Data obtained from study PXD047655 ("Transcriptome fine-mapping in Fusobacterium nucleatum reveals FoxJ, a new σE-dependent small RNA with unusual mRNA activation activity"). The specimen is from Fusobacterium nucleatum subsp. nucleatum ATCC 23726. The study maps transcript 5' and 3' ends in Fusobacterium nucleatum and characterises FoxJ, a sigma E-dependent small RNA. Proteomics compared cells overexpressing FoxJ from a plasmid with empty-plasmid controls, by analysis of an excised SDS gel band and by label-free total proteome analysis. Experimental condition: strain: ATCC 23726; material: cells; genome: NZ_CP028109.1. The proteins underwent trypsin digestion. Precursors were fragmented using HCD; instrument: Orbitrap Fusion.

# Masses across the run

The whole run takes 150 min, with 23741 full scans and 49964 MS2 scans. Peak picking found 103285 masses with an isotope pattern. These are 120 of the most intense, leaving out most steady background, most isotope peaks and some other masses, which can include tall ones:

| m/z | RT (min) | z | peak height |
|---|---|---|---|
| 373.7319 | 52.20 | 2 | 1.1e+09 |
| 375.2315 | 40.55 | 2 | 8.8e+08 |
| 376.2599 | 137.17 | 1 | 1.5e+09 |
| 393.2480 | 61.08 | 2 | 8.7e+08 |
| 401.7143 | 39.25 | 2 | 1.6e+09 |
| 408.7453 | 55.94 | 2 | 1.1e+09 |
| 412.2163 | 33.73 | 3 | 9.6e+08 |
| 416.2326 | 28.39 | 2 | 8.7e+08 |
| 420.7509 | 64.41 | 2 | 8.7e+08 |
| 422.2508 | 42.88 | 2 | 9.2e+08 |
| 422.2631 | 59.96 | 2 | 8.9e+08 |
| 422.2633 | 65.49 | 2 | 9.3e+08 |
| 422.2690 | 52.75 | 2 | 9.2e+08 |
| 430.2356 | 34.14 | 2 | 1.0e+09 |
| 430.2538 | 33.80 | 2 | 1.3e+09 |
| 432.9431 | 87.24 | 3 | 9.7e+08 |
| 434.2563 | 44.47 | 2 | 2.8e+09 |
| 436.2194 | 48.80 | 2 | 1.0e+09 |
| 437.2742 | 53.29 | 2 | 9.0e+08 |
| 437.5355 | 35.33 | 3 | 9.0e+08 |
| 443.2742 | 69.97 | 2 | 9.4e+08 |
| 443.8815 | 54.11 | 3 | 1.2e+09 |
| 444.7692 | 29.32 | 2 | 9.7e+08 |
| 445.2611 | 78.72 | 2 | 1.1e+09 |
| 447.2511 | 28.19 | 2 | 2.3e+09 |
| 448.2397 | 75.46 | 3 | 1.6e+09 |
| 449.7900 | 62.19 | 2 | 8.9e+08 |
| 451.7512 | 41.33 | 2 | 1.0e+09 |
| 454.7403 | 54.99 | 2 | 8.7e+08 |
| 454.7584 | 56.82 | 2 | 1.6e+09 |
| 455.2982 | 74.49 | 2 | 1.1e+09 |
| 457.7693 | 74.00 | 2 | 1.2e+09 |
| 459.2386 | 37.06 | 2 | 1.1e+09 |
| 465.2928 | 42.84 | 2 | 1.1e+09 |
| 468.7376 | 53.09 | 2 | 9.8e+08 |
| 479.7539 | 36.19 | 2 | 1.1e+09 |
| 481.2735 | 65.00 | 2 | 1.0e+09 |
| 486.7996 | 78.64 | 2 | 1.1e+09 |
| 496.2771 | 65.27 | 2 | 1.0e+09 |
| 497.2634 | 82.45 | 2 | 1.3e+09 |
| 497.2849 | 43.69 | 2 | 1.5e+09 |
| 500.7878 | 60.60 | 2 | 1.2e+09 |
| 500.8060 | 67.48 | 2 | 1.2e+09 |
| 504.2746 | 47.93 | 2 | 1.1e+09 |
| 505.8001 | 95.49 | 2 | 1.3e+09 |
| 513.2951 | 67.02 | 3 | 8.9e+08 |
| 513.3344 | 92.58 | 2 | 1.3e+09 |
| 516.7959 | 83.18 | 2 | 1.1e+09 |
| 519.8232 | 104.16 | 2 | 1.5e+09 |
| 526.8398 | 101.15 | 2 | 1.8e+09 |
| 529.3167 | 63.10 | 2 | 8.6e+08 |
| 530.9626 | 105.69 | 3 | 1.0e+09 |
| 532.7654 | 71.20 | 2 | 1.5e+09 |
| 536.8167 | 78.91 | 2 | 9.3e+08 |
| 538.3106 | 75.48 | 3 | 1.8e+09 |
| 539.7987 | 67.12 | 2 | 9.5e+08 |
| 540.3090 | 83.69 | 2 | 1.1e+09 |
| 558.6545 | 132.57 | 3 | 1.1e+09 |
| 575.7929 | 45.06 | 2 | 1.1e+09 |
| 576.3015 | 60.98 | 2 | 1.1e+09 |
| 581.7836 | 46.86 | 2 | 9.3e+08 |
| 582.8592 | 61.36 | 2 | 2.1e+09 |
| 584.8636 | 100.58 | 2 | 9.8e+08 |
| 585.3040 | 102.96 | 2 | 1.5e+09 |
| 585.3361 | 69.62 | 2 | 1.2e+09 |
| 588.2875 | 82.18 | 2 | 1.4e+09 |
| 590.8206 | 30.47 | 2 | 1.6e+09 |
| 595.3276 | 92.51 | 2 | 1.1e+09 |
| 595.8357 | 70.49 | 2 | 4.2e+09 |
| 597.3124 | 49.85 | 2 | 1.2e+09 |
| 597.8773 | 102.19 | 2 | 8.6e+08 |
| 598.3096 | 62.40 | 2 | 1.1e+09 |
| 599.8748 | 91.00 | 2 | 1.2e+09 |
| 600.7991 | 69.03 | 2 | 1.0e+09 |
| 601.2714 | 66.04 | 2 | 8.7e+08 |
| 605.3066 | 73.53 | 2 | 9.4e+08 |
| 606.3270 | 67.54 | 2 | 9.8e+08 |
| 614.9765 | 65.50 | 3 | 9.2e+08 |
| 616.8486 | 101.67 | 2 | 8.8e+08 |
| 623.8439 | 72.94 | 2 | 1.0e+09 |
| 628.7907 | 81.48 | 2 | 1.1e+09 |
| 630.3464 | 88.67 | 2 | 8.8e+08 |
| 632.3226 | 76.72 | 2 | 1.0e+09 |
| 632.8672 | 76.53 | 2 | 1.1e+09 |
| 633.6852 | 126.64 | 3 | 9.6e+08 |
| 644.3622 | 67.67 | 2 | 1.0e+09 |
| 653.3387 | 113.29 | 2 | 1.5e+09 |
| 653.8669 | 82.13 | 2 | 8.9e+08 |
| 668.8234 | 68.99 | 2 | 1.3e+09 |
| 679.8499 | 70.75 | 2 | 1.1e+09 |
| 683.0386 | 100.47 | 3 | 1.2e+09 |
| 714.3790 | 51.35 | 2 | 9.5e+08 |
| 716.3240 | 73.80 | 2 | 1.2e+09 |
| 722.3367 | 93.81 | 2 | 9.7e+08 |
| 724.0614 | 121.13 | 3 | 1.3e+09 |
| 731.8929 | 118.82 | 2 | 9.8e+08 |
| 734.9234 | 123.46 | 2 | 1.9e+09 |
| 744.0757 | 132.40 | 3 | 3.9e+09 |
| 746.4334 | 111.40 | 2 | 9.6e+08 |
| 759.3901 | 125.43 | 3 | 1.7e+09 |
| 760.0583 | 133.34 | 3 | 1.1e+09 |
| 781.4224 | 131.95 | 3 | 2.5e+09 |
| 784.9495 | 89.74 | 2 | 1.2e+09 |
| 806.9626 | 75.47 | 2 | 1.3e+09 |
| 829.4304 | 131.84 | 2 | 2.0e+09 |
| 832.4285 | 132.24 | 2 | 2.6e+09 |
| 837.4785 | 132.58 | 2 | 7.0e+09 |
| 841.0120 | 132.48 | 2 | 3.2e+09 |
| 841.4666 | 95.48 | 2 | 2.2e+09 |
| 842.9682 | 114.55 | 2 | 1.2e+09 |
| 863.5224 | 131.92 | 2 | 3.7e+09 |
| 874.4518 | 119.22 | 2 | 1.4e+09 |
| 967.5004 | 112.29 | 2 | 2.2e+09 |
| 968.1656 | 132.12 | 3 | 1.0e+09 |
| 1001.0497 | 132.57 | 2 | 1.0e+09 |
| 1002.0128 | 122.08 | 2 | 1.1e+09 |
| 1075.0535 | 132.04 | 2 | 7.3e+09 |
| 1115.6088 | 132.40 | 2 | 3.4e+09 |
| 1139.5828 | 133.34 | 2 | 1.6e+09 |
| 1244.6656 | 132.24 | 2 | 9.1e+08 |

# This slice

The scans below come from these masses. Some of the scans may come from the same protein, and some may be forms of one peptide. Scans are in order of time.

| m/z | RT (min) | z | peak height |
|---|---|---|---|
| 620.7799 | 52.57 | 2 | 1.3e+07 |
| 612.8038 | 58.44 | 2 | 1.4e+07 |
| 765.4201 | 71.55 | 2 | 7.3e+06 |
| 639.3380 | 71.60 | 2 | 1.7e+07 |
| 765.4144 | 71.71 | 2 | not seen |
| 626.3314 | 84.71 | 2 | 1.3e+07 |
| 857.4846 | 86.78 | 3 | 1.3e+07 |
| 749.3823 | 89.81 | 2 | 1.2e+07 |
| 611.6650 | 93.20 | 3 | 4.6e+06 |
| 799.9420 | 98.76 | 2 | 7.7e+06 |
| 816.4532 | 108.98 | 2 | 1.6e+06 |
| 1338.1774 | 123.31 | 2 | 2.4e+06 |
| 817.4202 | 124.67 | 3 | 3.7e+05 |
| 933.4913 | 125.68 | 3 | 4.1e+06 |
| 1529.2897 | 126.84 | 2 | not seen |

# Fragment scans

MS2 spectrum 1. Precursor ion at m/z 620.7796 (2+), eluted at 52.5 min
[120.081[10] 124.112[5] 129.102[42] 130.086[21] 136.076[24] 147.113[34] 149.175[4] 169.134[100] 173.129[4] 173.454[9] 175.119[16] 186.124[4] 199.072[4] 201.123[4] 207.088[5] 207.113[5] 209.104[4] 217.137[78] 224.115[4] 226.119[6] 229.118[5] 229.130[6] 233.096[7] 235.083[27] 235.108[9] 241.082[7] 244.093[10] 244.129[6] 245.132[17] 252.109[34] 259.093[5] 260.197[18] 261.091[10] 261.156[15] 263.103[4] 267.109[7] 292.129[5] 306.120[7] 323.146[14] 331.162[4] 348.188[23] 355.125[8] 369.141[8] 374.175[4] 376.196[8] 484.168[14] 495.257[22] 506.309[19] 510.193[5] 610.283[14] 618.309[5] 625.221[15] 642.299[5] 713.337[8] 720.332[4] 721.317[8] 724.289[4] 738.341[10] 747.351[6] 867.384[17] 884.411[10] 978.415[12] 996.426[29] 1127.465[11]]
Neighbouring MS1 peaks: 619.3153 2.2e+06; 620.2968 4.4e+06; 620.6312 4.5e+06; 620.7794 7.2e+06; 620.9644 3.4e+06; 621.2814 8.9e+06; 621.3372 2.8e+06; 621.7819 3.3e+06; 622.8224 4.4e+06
ID: LMEEQDFSNK
Probability: 0.99
Peak identities:
- 120.081: imm. F
- 129.102: y1-18
- 130.086: y1-17
- 147.113: y1
- 217.137: a2
- 244.129: y2-17
- 245.132: b2
- 261.156: y2
- 331.162: y3-17
- 348.188: y3
- 374.175: b3
- 495.257: y4
- 610.283: y5
- 720.332: y6-18
- 721.317: y6-17
- 738.341: y6
- 867.384: y7
- 978.415: y8-18
- 996.426: y8
- 1127.465: y9
Probable second peptide in the scan: NHAYGVAYVHENEDIK (3+, m/z 620.30): b2 252.109, y2 260.197, b3 323.146, y5 618.309, b6 642.299, b7 713.337, y6 747.351, y7 884.411

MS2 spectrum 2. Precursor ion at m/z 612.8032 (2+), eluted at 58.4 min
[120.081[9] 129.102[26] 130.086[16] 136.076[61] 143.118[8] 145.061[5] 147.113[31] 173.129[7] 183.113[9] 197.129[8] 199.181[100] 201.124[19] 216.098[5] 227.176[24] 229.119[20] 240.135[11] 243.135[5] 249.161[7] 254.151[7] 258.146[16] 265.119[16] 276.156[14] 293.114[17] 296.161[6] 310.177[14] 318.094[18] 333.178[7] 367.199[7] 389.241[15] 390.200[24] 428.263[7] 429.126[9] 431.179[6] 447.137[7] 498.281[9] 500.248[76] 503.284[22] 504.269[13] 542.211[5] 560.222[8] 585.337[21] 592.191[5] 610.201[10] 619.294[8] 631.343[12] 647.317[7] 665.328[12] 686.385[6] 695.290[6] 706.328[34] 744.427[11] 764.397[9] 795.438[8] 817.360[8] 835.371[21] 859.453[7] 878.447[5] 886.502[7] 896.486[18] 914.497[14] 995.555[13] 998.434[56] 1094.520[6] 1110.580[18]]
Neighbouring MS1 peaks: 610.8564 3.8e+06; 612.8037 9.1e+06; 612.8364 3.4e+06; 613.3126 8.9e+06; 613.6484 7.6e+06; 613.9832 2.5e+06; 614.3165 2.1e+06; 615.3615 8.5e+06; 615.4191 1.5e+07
ID: IIYESDDLEK
Probability: 0.99
Peak identities:
- 129.102: y1-18
- 130.086: y1-17
- 136.076: imm. Y
- 147.113: y1
- 199.181: a2
- 201.124: internal DL-28
- 227.176: b2
- 229.119: internal DL
- 243.135: internal LE
- 258.146: y2-18
- 265.119: internal YE-28
- 276.156: y2
- 293.114: internal YE
- 318.094: internal SDD
- 389.241: y3
- 431.179: internal SDDL
- 447.137: internal ESDD
- 504.269: y4
- 619.294: y5
- 706.328: y6
- 817.360: y7-18
- 835.371: y7
- 998.434: y8

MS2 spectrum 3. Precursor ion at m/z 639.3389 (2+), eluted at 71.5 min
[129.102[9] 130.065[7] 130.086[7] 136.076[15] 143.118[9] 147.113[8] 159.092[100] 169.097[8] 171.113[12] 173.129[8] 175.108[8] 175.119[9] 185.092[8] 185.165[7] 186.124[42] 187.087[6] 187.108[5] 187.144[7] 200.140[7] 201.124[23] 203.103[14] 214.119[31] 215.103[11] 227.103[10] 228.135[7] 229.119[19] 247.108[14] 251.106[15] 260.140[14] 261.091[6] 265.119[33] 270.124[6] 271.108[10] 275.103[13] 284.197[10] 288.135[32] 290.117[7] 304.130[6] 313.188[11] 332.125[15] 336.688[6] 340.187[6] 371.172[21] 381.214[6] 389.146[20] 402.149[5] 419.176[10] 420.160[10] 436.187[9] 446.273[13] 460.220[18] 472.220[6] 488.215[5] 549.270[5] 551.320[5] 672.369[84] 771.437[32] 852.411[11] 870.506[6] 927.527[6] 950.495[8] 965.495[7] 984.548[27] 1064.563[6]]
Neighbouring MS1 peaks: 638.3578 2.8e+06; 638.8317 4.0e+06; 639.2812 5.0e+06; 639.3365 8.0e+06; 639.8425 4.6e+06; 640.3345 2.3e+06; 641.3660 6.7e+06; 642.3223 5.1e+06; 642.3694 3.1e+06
ID: NVVLGYENIEK
Probability: 0.80
Next best: anything else, 0.20
Peak identities:
- 129.102: y1-18
- 130.086: y1-17
- 136.076: imm. Y
- 147.113: y1
- 186.124: a2
- 214.119: b2
- 313.188: b3
- 852.411: y7
- 965.495: y8
- 1064.563: y9

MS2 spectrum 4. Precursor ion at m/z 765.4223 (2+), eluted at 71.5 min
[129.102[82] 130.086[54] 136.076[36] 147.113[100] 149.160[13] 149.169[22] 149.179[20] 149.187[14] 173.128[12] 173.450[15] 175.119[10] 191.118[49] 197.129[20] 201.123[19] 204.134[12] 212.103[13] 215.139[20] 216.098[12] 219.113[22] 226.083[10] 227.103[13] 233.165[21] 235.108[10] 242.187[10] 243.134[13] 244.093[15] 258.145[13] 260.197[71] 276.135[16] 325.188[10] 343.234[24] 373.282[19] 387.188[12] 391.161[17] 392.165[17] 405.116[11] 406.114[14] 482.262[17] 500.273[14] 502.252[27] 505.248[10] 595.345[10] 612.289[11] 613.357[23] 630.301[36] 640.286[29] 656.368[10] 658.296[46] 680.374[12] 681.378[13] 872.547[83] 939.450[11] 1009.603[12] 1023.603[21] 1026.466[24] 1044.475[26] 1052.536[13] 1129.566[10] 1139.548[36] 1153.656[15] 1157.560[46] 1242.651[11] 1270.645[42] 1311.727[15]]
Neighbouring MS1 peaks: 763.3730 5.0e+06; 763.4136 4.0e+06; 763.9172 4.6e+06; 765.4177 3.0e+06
ID: AFGTGSHPTTSLLLK
Probability: 0.99
Peak identities:
- 129.102: y1-18
- 130.086: y1-17
- 147.113: y1
- 173.128: internal SL-28
- 191.118: a2
- 201.123: internal SL
- 216.098: internal GTG
- 219.113: b2
- 242.187: y2-18
- 260.197: y2
- 276.135: b3
- 373.282: y3
- 387.188: internal PTTS
- 500.273: internal PTTSL
- 613.357: internal PTTSLL
- 630.301: a7
- 640.286: b7-18
- 656.368: y13(2+)
- 658.296: b7
- 872.547: y8
- 1009.603: y9
- 1026.466: b11-18
- 1044.475: b11
- 1129.566: a12
- 1139.548: b12-18
- 1153.656: y11
- 1157.560: b12
- 1242.651: a13
- 1270.645: b13
- 1311.727: y13

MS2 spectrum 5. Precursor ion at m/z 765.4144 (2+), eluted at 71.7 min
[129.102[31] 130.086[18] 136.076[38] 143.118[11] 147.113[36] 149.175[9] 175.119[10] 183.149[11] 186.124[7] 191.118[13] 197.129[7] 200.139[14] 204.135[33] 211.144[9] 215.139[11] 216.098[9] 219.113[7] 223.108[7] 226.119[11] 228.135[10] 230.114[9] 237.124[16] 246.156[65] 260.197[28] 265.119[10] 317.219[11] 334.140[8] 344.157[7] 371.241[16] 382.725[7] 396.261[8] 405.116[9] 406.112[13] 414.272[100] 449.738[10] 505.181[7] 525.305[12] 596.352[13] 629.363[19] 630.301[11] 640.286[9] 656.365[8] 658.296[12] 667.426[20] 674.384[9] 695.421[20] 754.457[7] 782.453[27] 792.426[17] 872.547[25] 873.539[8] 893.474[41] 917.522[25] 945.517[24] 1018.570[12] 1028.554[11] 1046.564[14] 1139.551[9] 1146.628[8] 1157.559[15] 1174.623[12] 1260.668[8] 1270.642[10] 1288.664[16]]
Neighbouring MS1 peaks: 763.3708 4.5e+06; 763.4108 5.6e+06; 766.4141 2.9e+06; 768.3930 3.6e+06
The same precursor as scan 4 and at about the same time. The peaks in common include scan 4's b2, b7, b12, b13, y1, y2, y8 and y13(2+).
ID: AFGTGSHPTTSLLLK
Probability: 0.90
Peak identities:
- 129.102: y1-18
- 130.086: y1-17
- 147.113: y1
- 191.118: a2
- 219.113: b2
- 260.197: y2
- 630.301: a7
- 640.286: b7-18
- 656.365: y13(2+)
- 658.296: b7
- 872.547: y8
- 1139.551: b12-18
- 1157.559: b12
- 1270.642: b13

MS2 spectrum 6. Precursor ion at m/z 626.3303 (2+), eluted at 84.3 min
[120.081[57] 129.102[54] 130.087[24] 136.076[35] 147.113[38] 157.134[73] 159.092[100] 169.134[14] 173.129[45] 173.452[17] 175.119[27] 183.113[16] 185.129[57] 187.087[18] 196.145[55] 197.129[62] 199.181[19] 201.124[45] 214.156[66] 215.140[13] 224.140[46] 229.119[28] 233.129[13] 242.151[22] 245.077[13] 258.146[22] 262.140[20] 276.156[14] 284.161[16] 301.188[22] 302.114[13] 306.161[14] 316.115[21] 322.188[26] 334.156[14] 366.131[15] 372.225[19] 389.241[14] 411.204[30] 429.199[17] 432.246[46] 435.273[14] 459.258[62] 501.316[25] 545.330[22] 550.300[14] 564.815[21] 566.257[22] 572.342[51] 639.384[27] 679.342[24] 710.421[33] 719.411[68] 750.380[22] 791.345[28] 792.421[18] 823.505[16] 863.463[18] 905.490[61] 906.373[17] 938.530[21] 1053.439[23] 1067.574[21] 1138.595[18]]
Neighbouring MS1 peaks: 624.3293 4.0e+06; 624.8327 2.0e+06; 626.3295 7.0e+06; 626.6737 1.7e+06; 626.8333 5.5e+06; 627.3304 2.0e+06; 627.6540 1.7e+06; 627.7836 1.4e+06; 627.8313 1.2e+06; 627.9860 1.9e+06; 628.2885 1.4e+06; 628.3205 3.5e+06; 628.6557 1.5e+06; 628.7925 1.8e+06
ID: IDSDYLIGIDK
Probability: 0.90
Peak identities:
- 129.102: y1-18
- 130.087: y1-17
- 136.076: imm. Y
- 147.113: y1
- 201.124: a2
- 229.119: b2
- 262.140: y2
- 432.246: y4
- 545.330: y5
Probable second peptide in the scan: LAEDIAHLIEK (2+, m/z 626.35): b2 185.129, y2 276.156, y3 389.241, b4 429.199, y5 639.384, y6 710.421, b7 750.380, y7 823.505, b8 863.463, y8 938.530, y9 1067.574

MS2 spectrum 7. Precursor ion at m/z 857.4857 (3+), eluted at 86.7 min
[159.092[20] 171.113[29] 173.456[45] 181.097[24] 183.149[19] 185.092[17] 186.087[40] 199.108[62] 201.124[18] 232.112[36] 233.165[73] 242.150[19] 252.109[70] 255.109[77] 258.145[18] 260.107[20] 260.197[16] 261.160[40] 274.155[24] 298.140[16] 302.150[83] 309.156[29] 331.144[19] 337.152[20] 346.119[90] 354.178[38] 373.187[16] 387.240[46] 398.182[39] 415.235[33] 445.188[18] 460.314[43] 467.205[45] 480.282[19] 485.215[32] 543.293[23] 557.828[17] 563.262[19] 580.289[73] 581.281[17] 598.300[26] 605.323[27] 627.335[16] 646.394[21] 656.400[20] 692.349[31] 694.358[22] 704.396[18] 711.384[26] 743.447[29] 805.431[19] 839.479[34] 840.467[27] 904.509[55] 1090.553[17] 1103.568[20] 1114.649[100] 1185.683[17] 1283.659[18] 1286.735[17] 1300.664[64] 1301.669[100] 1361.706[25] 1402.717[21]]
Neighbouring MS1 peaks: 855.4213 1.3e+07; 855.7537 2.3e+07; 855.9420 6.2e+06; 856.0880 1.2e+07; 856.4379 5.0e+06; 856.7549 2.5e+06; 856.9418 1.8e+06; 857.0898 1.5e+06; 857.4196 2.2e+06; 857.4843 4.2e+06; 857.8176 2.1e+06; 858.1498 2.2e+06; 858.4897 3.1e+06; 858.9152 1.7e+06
ID: VSPTPTVTVVTTTTAPITVVTDNKK
Probability: 0.90
Peak identities:
- 557.828: y10(2+)
- 605.323: y5
- 704.396: y6
- 904.509: y8
- 1114.649: y10
- 1185.683: y11
- 1286.735: y12

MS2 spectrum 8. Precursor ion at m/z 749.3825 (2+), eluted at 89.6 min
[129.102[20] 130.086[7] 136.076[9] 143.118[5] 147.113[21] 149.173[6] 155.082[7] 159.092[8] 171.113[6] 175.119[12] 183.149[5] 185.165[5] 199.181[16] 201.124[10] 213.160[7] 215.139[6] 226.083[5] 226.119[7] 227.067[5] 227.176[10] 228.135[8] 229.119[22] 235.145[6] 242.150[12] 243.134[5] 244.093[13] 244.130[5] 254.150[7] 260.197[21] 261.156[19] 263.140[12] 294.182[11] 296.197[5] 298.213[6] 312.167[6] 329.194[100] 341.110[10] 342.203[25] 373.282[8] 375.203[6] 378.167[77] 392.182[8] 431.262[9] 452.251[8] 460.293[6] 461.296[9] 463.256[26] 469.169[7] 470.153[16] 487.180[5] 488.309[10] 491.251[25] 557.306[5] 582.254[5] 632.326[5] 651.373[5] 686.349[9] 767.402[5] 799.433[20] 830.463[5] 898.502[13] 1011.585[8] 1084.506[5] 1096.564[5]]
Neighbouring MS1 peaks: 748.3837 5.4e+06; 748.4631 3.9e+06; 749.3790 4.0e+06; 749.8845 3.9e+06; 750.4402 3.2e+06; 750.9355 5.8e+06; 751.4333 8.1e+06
ID: QDNELVIELDPGR
Probability: 0.99
Peak identities:
- 175.119: y1
- 226.083: b2-18
- 227.067: b2-17
- 244.093: b2
- 312.167: y3-17
- 329.194: y3
- 341.110: b3-17
- 342.203: internal ELV
- 469.169: b4-18
- 470.153: b4-17
- 487.180: b4
- 557.306: y5
- 582.254: b5-18
- 686.349: y6
- 799.433: y7
- 898.502: y8
- 1011.585: y9

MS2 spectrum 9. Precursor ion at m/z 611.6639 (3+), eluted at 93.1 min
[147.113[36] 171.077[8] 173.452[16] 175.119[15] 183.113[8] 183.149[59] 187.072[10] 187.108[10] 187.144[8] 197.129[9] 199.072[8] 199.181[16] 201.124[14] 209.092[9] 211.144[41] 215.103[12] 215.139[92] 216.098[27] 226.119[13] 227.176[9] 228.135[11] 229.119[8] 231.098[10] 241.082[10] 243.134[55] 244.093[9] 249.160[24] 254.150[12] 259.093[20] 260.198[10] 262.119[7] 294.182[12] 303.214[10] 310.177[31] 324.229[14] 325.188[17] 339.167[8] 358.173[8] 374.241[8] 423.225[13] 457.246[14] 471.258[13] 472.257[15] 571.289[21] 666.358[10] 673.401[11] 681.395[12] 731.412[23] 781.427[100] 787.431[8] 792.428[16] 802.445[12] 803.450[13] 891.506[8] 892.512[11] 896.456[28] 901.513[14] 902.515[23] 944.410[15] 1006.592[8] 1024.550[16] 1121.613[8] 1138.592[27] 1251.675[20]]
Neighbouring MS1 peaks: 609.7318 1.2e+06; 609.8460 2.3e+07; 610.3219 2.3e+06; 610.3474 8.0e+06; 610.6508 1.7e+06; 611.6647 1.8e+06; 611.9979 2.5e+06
ID: IEEPILNKDPLNFYK
Probability: 0.99
Peak identities:
- 147.113: y1
- 183.149: internal PI-28
- 199.181: internal IL-28
- 211.144: internal PI
- 215.139: a2
- 227.176: internal IL
- 228.135: internal LN
- 231.098: internal EE-28
- 241.082: internal EE-18
- 243.134: b2
- 259.093: internal EE
- 262.119: internal NF
- 310.177: y2
- 324.229: internal PIL
- 325.188: internal PLN
- 358.173: internal NKD
- 457.246: y3
- 471.258: internal LNKD
- 472.257: internal PLNF
- 571.289: y4
- 681.395: internal PILNKD
- 731.412: y12(2+)
- 781.427: y6
- 896.456: y7
- 1024.550: y8
- 1138.592: y9
- 1251.675: y10

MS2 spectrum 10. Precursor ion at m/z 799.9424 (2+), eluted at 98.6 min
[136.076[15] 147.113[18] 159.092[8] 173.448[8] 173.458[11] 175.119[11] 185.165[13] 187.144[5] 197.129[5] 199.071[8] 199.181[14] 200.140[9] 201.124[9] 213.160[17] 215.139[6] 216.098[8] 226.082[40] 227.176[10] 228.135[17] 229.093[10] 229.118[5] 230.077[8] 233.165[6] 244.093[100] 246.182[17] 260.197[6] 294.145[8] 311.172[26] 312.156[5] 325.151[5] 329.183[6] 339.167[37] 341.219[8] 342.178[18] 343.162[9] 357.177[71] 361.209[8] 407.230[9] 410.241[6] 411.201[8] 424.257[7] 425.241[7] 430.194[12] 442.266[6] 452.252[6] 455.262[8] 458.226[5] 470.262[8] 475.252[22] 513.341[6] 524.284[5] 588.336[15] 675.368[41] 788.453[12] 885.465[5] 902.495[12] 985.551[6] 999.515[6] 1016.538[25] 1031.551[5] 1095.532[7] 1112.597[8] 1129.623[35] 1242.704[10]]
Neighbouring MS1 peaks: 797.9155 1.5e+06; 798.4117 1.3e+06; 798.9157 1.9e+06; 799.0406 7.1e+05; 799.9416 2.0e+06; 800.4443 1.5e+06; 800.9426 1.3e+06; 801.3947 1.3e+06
ID: ENLILNNISLNDVK
Probability: 0.99
Peak identities:
- 147.113: y1
- 199.181: internal LI-28
- 200.140: internal NL-28
- 201.124: internal IS
- 216.098: a2
- 226.082: b2-18
- 227.176: internal LI
- 228.135: internal NL
- 229.093: internal NN
- 230.077: internal ND
- 244.093: b2
- 246.182: y2
- 329.183: a3
- 339.167: b3-18
- 341.219: internal NLI
- 342.178: internal LNN
- 343.162: internal LND
- 357.177: b3
- 361.209: y3
- 430.194: internal SLND
- 442.266: a4
- 452.252: b4-18
- 455.262: internal ILNN
- 458.226: y4-17
- 470.262: b4
- 475.252: y4
- 588.336: y5
- 675.368: y6
- 788.453: y7
- 885.465: y8-17
- 902.495: y8
- 999.515: y9-17
- 1016.538: y9
- 1112.597: y10-17
- 1129.623: y10
- 1242.704: y11

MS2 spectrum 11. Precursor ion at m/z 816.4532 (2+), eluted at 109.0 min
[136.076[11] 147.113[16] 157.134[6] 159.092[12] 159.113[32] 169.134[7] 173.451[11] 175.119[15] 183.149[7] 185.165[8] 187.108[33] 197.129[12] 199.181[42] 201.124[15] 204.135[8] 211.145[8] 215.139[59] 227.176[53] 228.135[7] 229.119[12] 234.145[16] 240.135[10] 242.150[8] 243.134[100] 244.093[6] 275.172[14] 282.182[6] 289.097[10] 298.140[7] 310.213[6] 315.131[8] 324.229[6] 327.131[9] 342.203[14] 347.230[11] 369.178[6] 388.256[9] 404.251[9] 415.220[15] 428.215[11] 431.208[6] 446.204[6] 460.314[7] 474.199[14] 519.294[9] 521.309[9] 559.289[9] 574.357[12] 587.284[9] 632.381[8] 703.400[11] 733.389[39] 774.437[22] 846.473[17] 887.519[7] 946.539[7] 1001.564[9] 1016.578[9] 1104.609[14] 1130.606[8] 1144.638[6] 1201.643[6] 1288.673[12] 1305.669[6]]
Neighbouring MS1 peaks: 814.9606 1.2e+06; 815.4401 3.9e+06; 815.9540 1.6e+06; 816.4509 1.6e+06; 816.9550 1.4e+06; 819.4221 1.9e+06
ID: SVIDIGTGSGILMIAGK
Probability: 0.99
Peak identities:
- 147.113: y1
- 159.113: a2
- 187.108: b2
- 204.135: y2
- 275.172: y3
- 282.182: b3-18
- 388.256: y4
- 415.220: b4
- 519.294: y5
- 632.381: y6
- 946.539: y10
- 1104.609: y12
Probable second peptide in the scan: IEVSAENLAENLLSK (2+, m/z 815.44): y2 234.145, b2 243.134, b3 342.203, y3 347.230, y4 460.314, y5 574.357, y6 703.400, y7 774.437, y8 887.519, y9 1001.564, y10 1130.606, y11 1201.643, y12 1288.673

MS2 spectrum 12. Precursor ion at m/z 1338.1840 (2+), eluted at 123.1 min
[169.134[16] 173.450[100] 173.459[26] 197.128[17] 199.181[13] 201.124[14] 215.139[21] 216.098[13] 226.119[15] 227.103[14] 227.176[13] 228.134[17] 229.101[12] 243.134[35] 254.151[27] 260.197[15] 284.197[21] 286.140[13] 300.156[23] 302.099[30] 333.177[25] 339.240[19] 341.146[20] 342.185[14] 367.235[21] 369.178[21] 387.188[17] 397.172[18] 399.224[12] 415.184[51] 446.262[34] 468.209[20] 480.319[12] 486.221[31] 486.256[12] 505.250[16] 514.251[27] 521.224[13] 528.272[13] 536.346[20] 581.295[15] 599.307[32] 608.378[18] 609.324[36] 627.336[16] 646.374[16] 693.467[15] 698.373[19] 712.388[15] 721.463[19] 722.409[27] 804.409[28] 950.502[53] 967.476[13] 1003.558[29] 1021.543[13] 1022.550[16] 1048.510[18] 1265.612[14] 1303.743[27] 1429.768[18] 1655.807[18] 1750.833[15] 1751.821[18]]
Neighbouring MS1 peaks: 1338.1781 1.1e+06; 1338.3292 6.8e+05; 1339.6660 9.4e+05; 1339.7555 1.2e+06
ID: no reliable match
Several fragments fit a peptide of similar m/z: LAIDGEIVIGEGEIDEAPMLYIGEK (2+, m/z 1337.68): y3 333.177, y4 446.262, b6 599.307, y5 609.324, b7 712.388, y6 722.409, y8 950.502, y9 1021.543, y11 1265.612

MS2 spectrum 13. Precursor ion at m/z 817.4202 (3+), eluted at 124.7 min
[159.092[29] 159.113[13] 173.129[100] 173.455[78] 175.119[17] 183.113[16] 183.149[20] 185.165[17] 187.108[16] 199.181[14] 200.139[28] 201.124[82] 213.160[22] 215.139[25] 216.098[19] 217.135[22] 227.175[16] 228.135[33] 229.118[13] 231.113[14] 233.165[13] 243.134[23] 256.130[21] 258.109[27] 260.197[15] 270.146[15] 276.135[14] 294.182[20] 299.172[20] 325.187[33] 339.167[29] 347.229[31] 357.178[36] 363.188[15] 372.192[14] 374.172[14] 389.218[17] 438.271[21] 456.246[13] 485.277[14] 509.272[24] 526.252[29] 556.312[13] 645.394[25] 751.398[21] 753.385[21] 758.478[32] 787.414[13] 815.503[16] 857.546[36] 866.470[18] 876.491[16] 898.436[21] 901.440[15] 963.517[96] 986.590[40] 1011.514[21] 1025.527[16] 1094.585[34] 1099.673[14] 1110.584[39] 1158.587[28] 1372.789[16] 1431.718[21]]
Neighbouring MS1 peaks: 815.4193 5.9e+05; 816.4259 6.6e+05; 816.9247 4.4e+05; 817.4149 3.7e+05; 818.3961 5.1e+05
ID: QFLISENSVSAYFPLNIYSEK picked at isotope +1
Probability: 0.90
Peak identities:
- 276.135: b2
- 325.187: internal PLN
- 363.188: y3
- 372.192: b3-17
- 389.218: b3
- 438.271: internal PLNI
- 485.277: b4-17
- 526.252: y4
- 753.385: y6
- 866.470: y7
- 901.440: b8-18
- 963.517: y8
- 1110.584: y9
- 1158.587: b11-18
- 1431.718: y12

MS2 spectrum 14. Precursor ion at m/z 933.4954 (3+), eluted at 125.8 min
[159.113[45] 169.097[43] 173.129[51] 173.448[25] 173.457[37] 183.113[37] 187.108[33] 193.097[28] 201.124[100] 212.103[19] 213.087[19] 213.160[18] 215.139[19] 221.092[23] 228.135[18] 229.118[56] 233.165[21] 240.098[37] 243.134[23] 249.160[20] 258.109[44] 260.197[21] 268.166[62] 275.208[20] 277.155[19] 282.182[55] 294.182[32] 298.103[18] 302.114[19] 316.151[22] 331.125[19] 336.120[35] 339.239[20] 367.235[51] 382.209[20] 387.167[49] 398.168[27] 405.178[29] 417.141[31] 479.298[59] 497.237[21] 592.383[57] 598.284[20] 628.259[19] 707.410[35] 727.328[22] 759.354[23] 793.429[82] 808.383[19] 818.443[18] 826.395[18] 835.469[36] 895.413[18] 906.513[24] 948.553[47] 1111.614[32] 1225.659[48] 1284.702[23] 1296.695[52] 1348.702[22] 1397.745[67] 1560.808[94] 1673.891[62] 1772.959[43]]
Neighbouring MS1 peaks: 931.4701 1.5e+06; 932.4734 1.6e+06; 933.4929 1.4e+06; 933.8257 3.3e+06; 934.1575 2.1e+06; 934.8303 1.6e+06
ID: ISVETDNPAVVIYTANYLQDIGFKK
Probability: 0.99
Peak identities:
- 159.113: internal SV-28
- 169.097: internal PA
- 173.129: a2
- 183.113: b2-18
- 187.108: internal SV
- 201.124: b2
- 212.103: internal NP
- 213.160: internal VI
- 229.118: internal VE
- 249.160: internal IY-28
- 268.166: internal PAV
- 275.208: y2
- 277.155: internal IY
- 282.182: b3-18
- 316.151: internal SVE
- 331.125: internal TDN
- 367.235: internal PAVV
- 382.209: internal NPAV
- 398.168: internal DNPA
- 479.298: y4
- 592.383: y5
- 707.410: y6
- 759.354: b7
- 818.443: y7-17
- 835.469: y7
- 948.553: y8
- 1111.614: y9
- 1225.659: y10
- 1296.695: y11
- 1397.745: y12
- 1560.808: y13
- 1673.891: y14
- 1772.959: y15

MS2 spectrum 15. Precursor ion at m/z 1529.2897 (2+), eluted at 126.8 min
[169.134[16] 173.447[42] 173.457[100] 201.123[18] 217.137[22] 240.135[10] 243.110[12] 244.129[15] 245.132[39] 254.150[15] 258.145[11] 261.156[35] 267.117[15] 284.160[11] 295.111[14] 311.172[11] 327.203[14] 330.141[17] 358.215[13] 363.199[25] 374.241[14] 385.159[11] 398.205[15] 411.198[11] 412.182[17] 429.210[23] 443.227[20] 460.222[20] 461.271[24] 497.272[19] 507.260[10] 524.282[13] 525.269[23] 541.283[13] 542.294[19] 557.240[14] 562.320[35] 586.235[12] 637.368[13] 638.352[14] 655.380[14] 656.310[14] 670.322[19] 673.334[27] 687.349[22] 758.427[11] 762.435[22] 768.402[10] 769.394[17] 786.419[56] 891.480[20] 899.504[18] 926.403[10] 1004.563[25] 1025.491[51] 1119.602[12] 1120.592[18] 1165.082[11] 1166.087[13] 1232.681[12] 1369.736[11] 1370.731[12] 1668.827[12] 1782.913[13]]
ID: unknown
Several fragments fit a peptide of similar m/z: LMLSGANVLLFDNPSDHLDLESITSLNK (2+, m/z 1528.78): b2 245.132, y2 261.156, b3 358.215, y3 374.241, y4 461.271, y5 562.320, b7 687.349, y7 762.435, b8 786.419, y8 891.480, b9 899.504, y9 1004.563, y11 1232.681, y12 1369.736

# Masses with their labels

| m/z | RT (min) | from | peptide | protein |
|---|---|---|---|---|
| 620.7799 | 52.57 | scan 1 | LMEEQDFSNK | prmA |
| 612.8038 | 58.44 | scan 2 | IIYESDDLEK | prmA |
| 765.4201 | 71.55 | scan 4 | AFGTGSHPTTSLLLK | prmA |
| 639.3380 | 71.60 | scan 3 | NVVLGYENIEK (uncertain) | Aldose 1-epimerase (D5RFI5), if the peptide is right |
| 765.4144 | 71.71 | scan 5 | AFGTGSHPTTSLLLK | prmA |
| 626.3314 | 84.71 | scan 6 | IDSDYLIGIDK | Aldose 1-epimerase (D5RFI5) |
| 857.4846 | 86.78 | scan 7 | VSPTPTVTVVTTTTAPITVVTDNKK | L,D-transpeptidase catalytic domain protein (D5RBJ0) |
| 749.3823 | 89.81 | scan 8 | QDNELVIELDPGR | prmA |
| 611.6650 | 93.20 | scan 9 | IEEPILNKDPLNFYK | prmA |
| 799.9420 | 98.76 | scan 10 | ENLILNNISLNDVK | prmA |
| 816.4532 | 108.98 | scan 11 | SVIDIGTGSGILMIAGK | prmA |
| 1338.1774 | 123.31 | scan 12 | unknown | - |
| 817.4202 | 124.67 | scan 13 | QFLISENSVSAYFPLNIYSEK picked at isotope +1 | prmA |
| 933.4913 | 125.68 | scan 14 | ISVETDNPAVVIYTANYLQDIGFKK | Aldose 1-epimerase (D5RFI5) |
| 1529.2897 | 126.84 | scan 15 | unknown | - |

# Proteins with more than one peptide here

- Scans 1, 2, 4, 5, 8, 9, 10, 11 and 13: 8 peptides of Ribosomal protein L11 methyltransferase (prmA, Q8R6G7). These scans cover residues 10-19, 38-52, 56-76, 138-192 and 214-227 of its 312 residues.
- Scans 6 and 14: 2 peptides of Aldose 1-epimerase (HMPREF0397_1970, D5RFI5). These scans cover residues 192-202 and 267-291 of its 335 residues. Scan 3 may belong here too.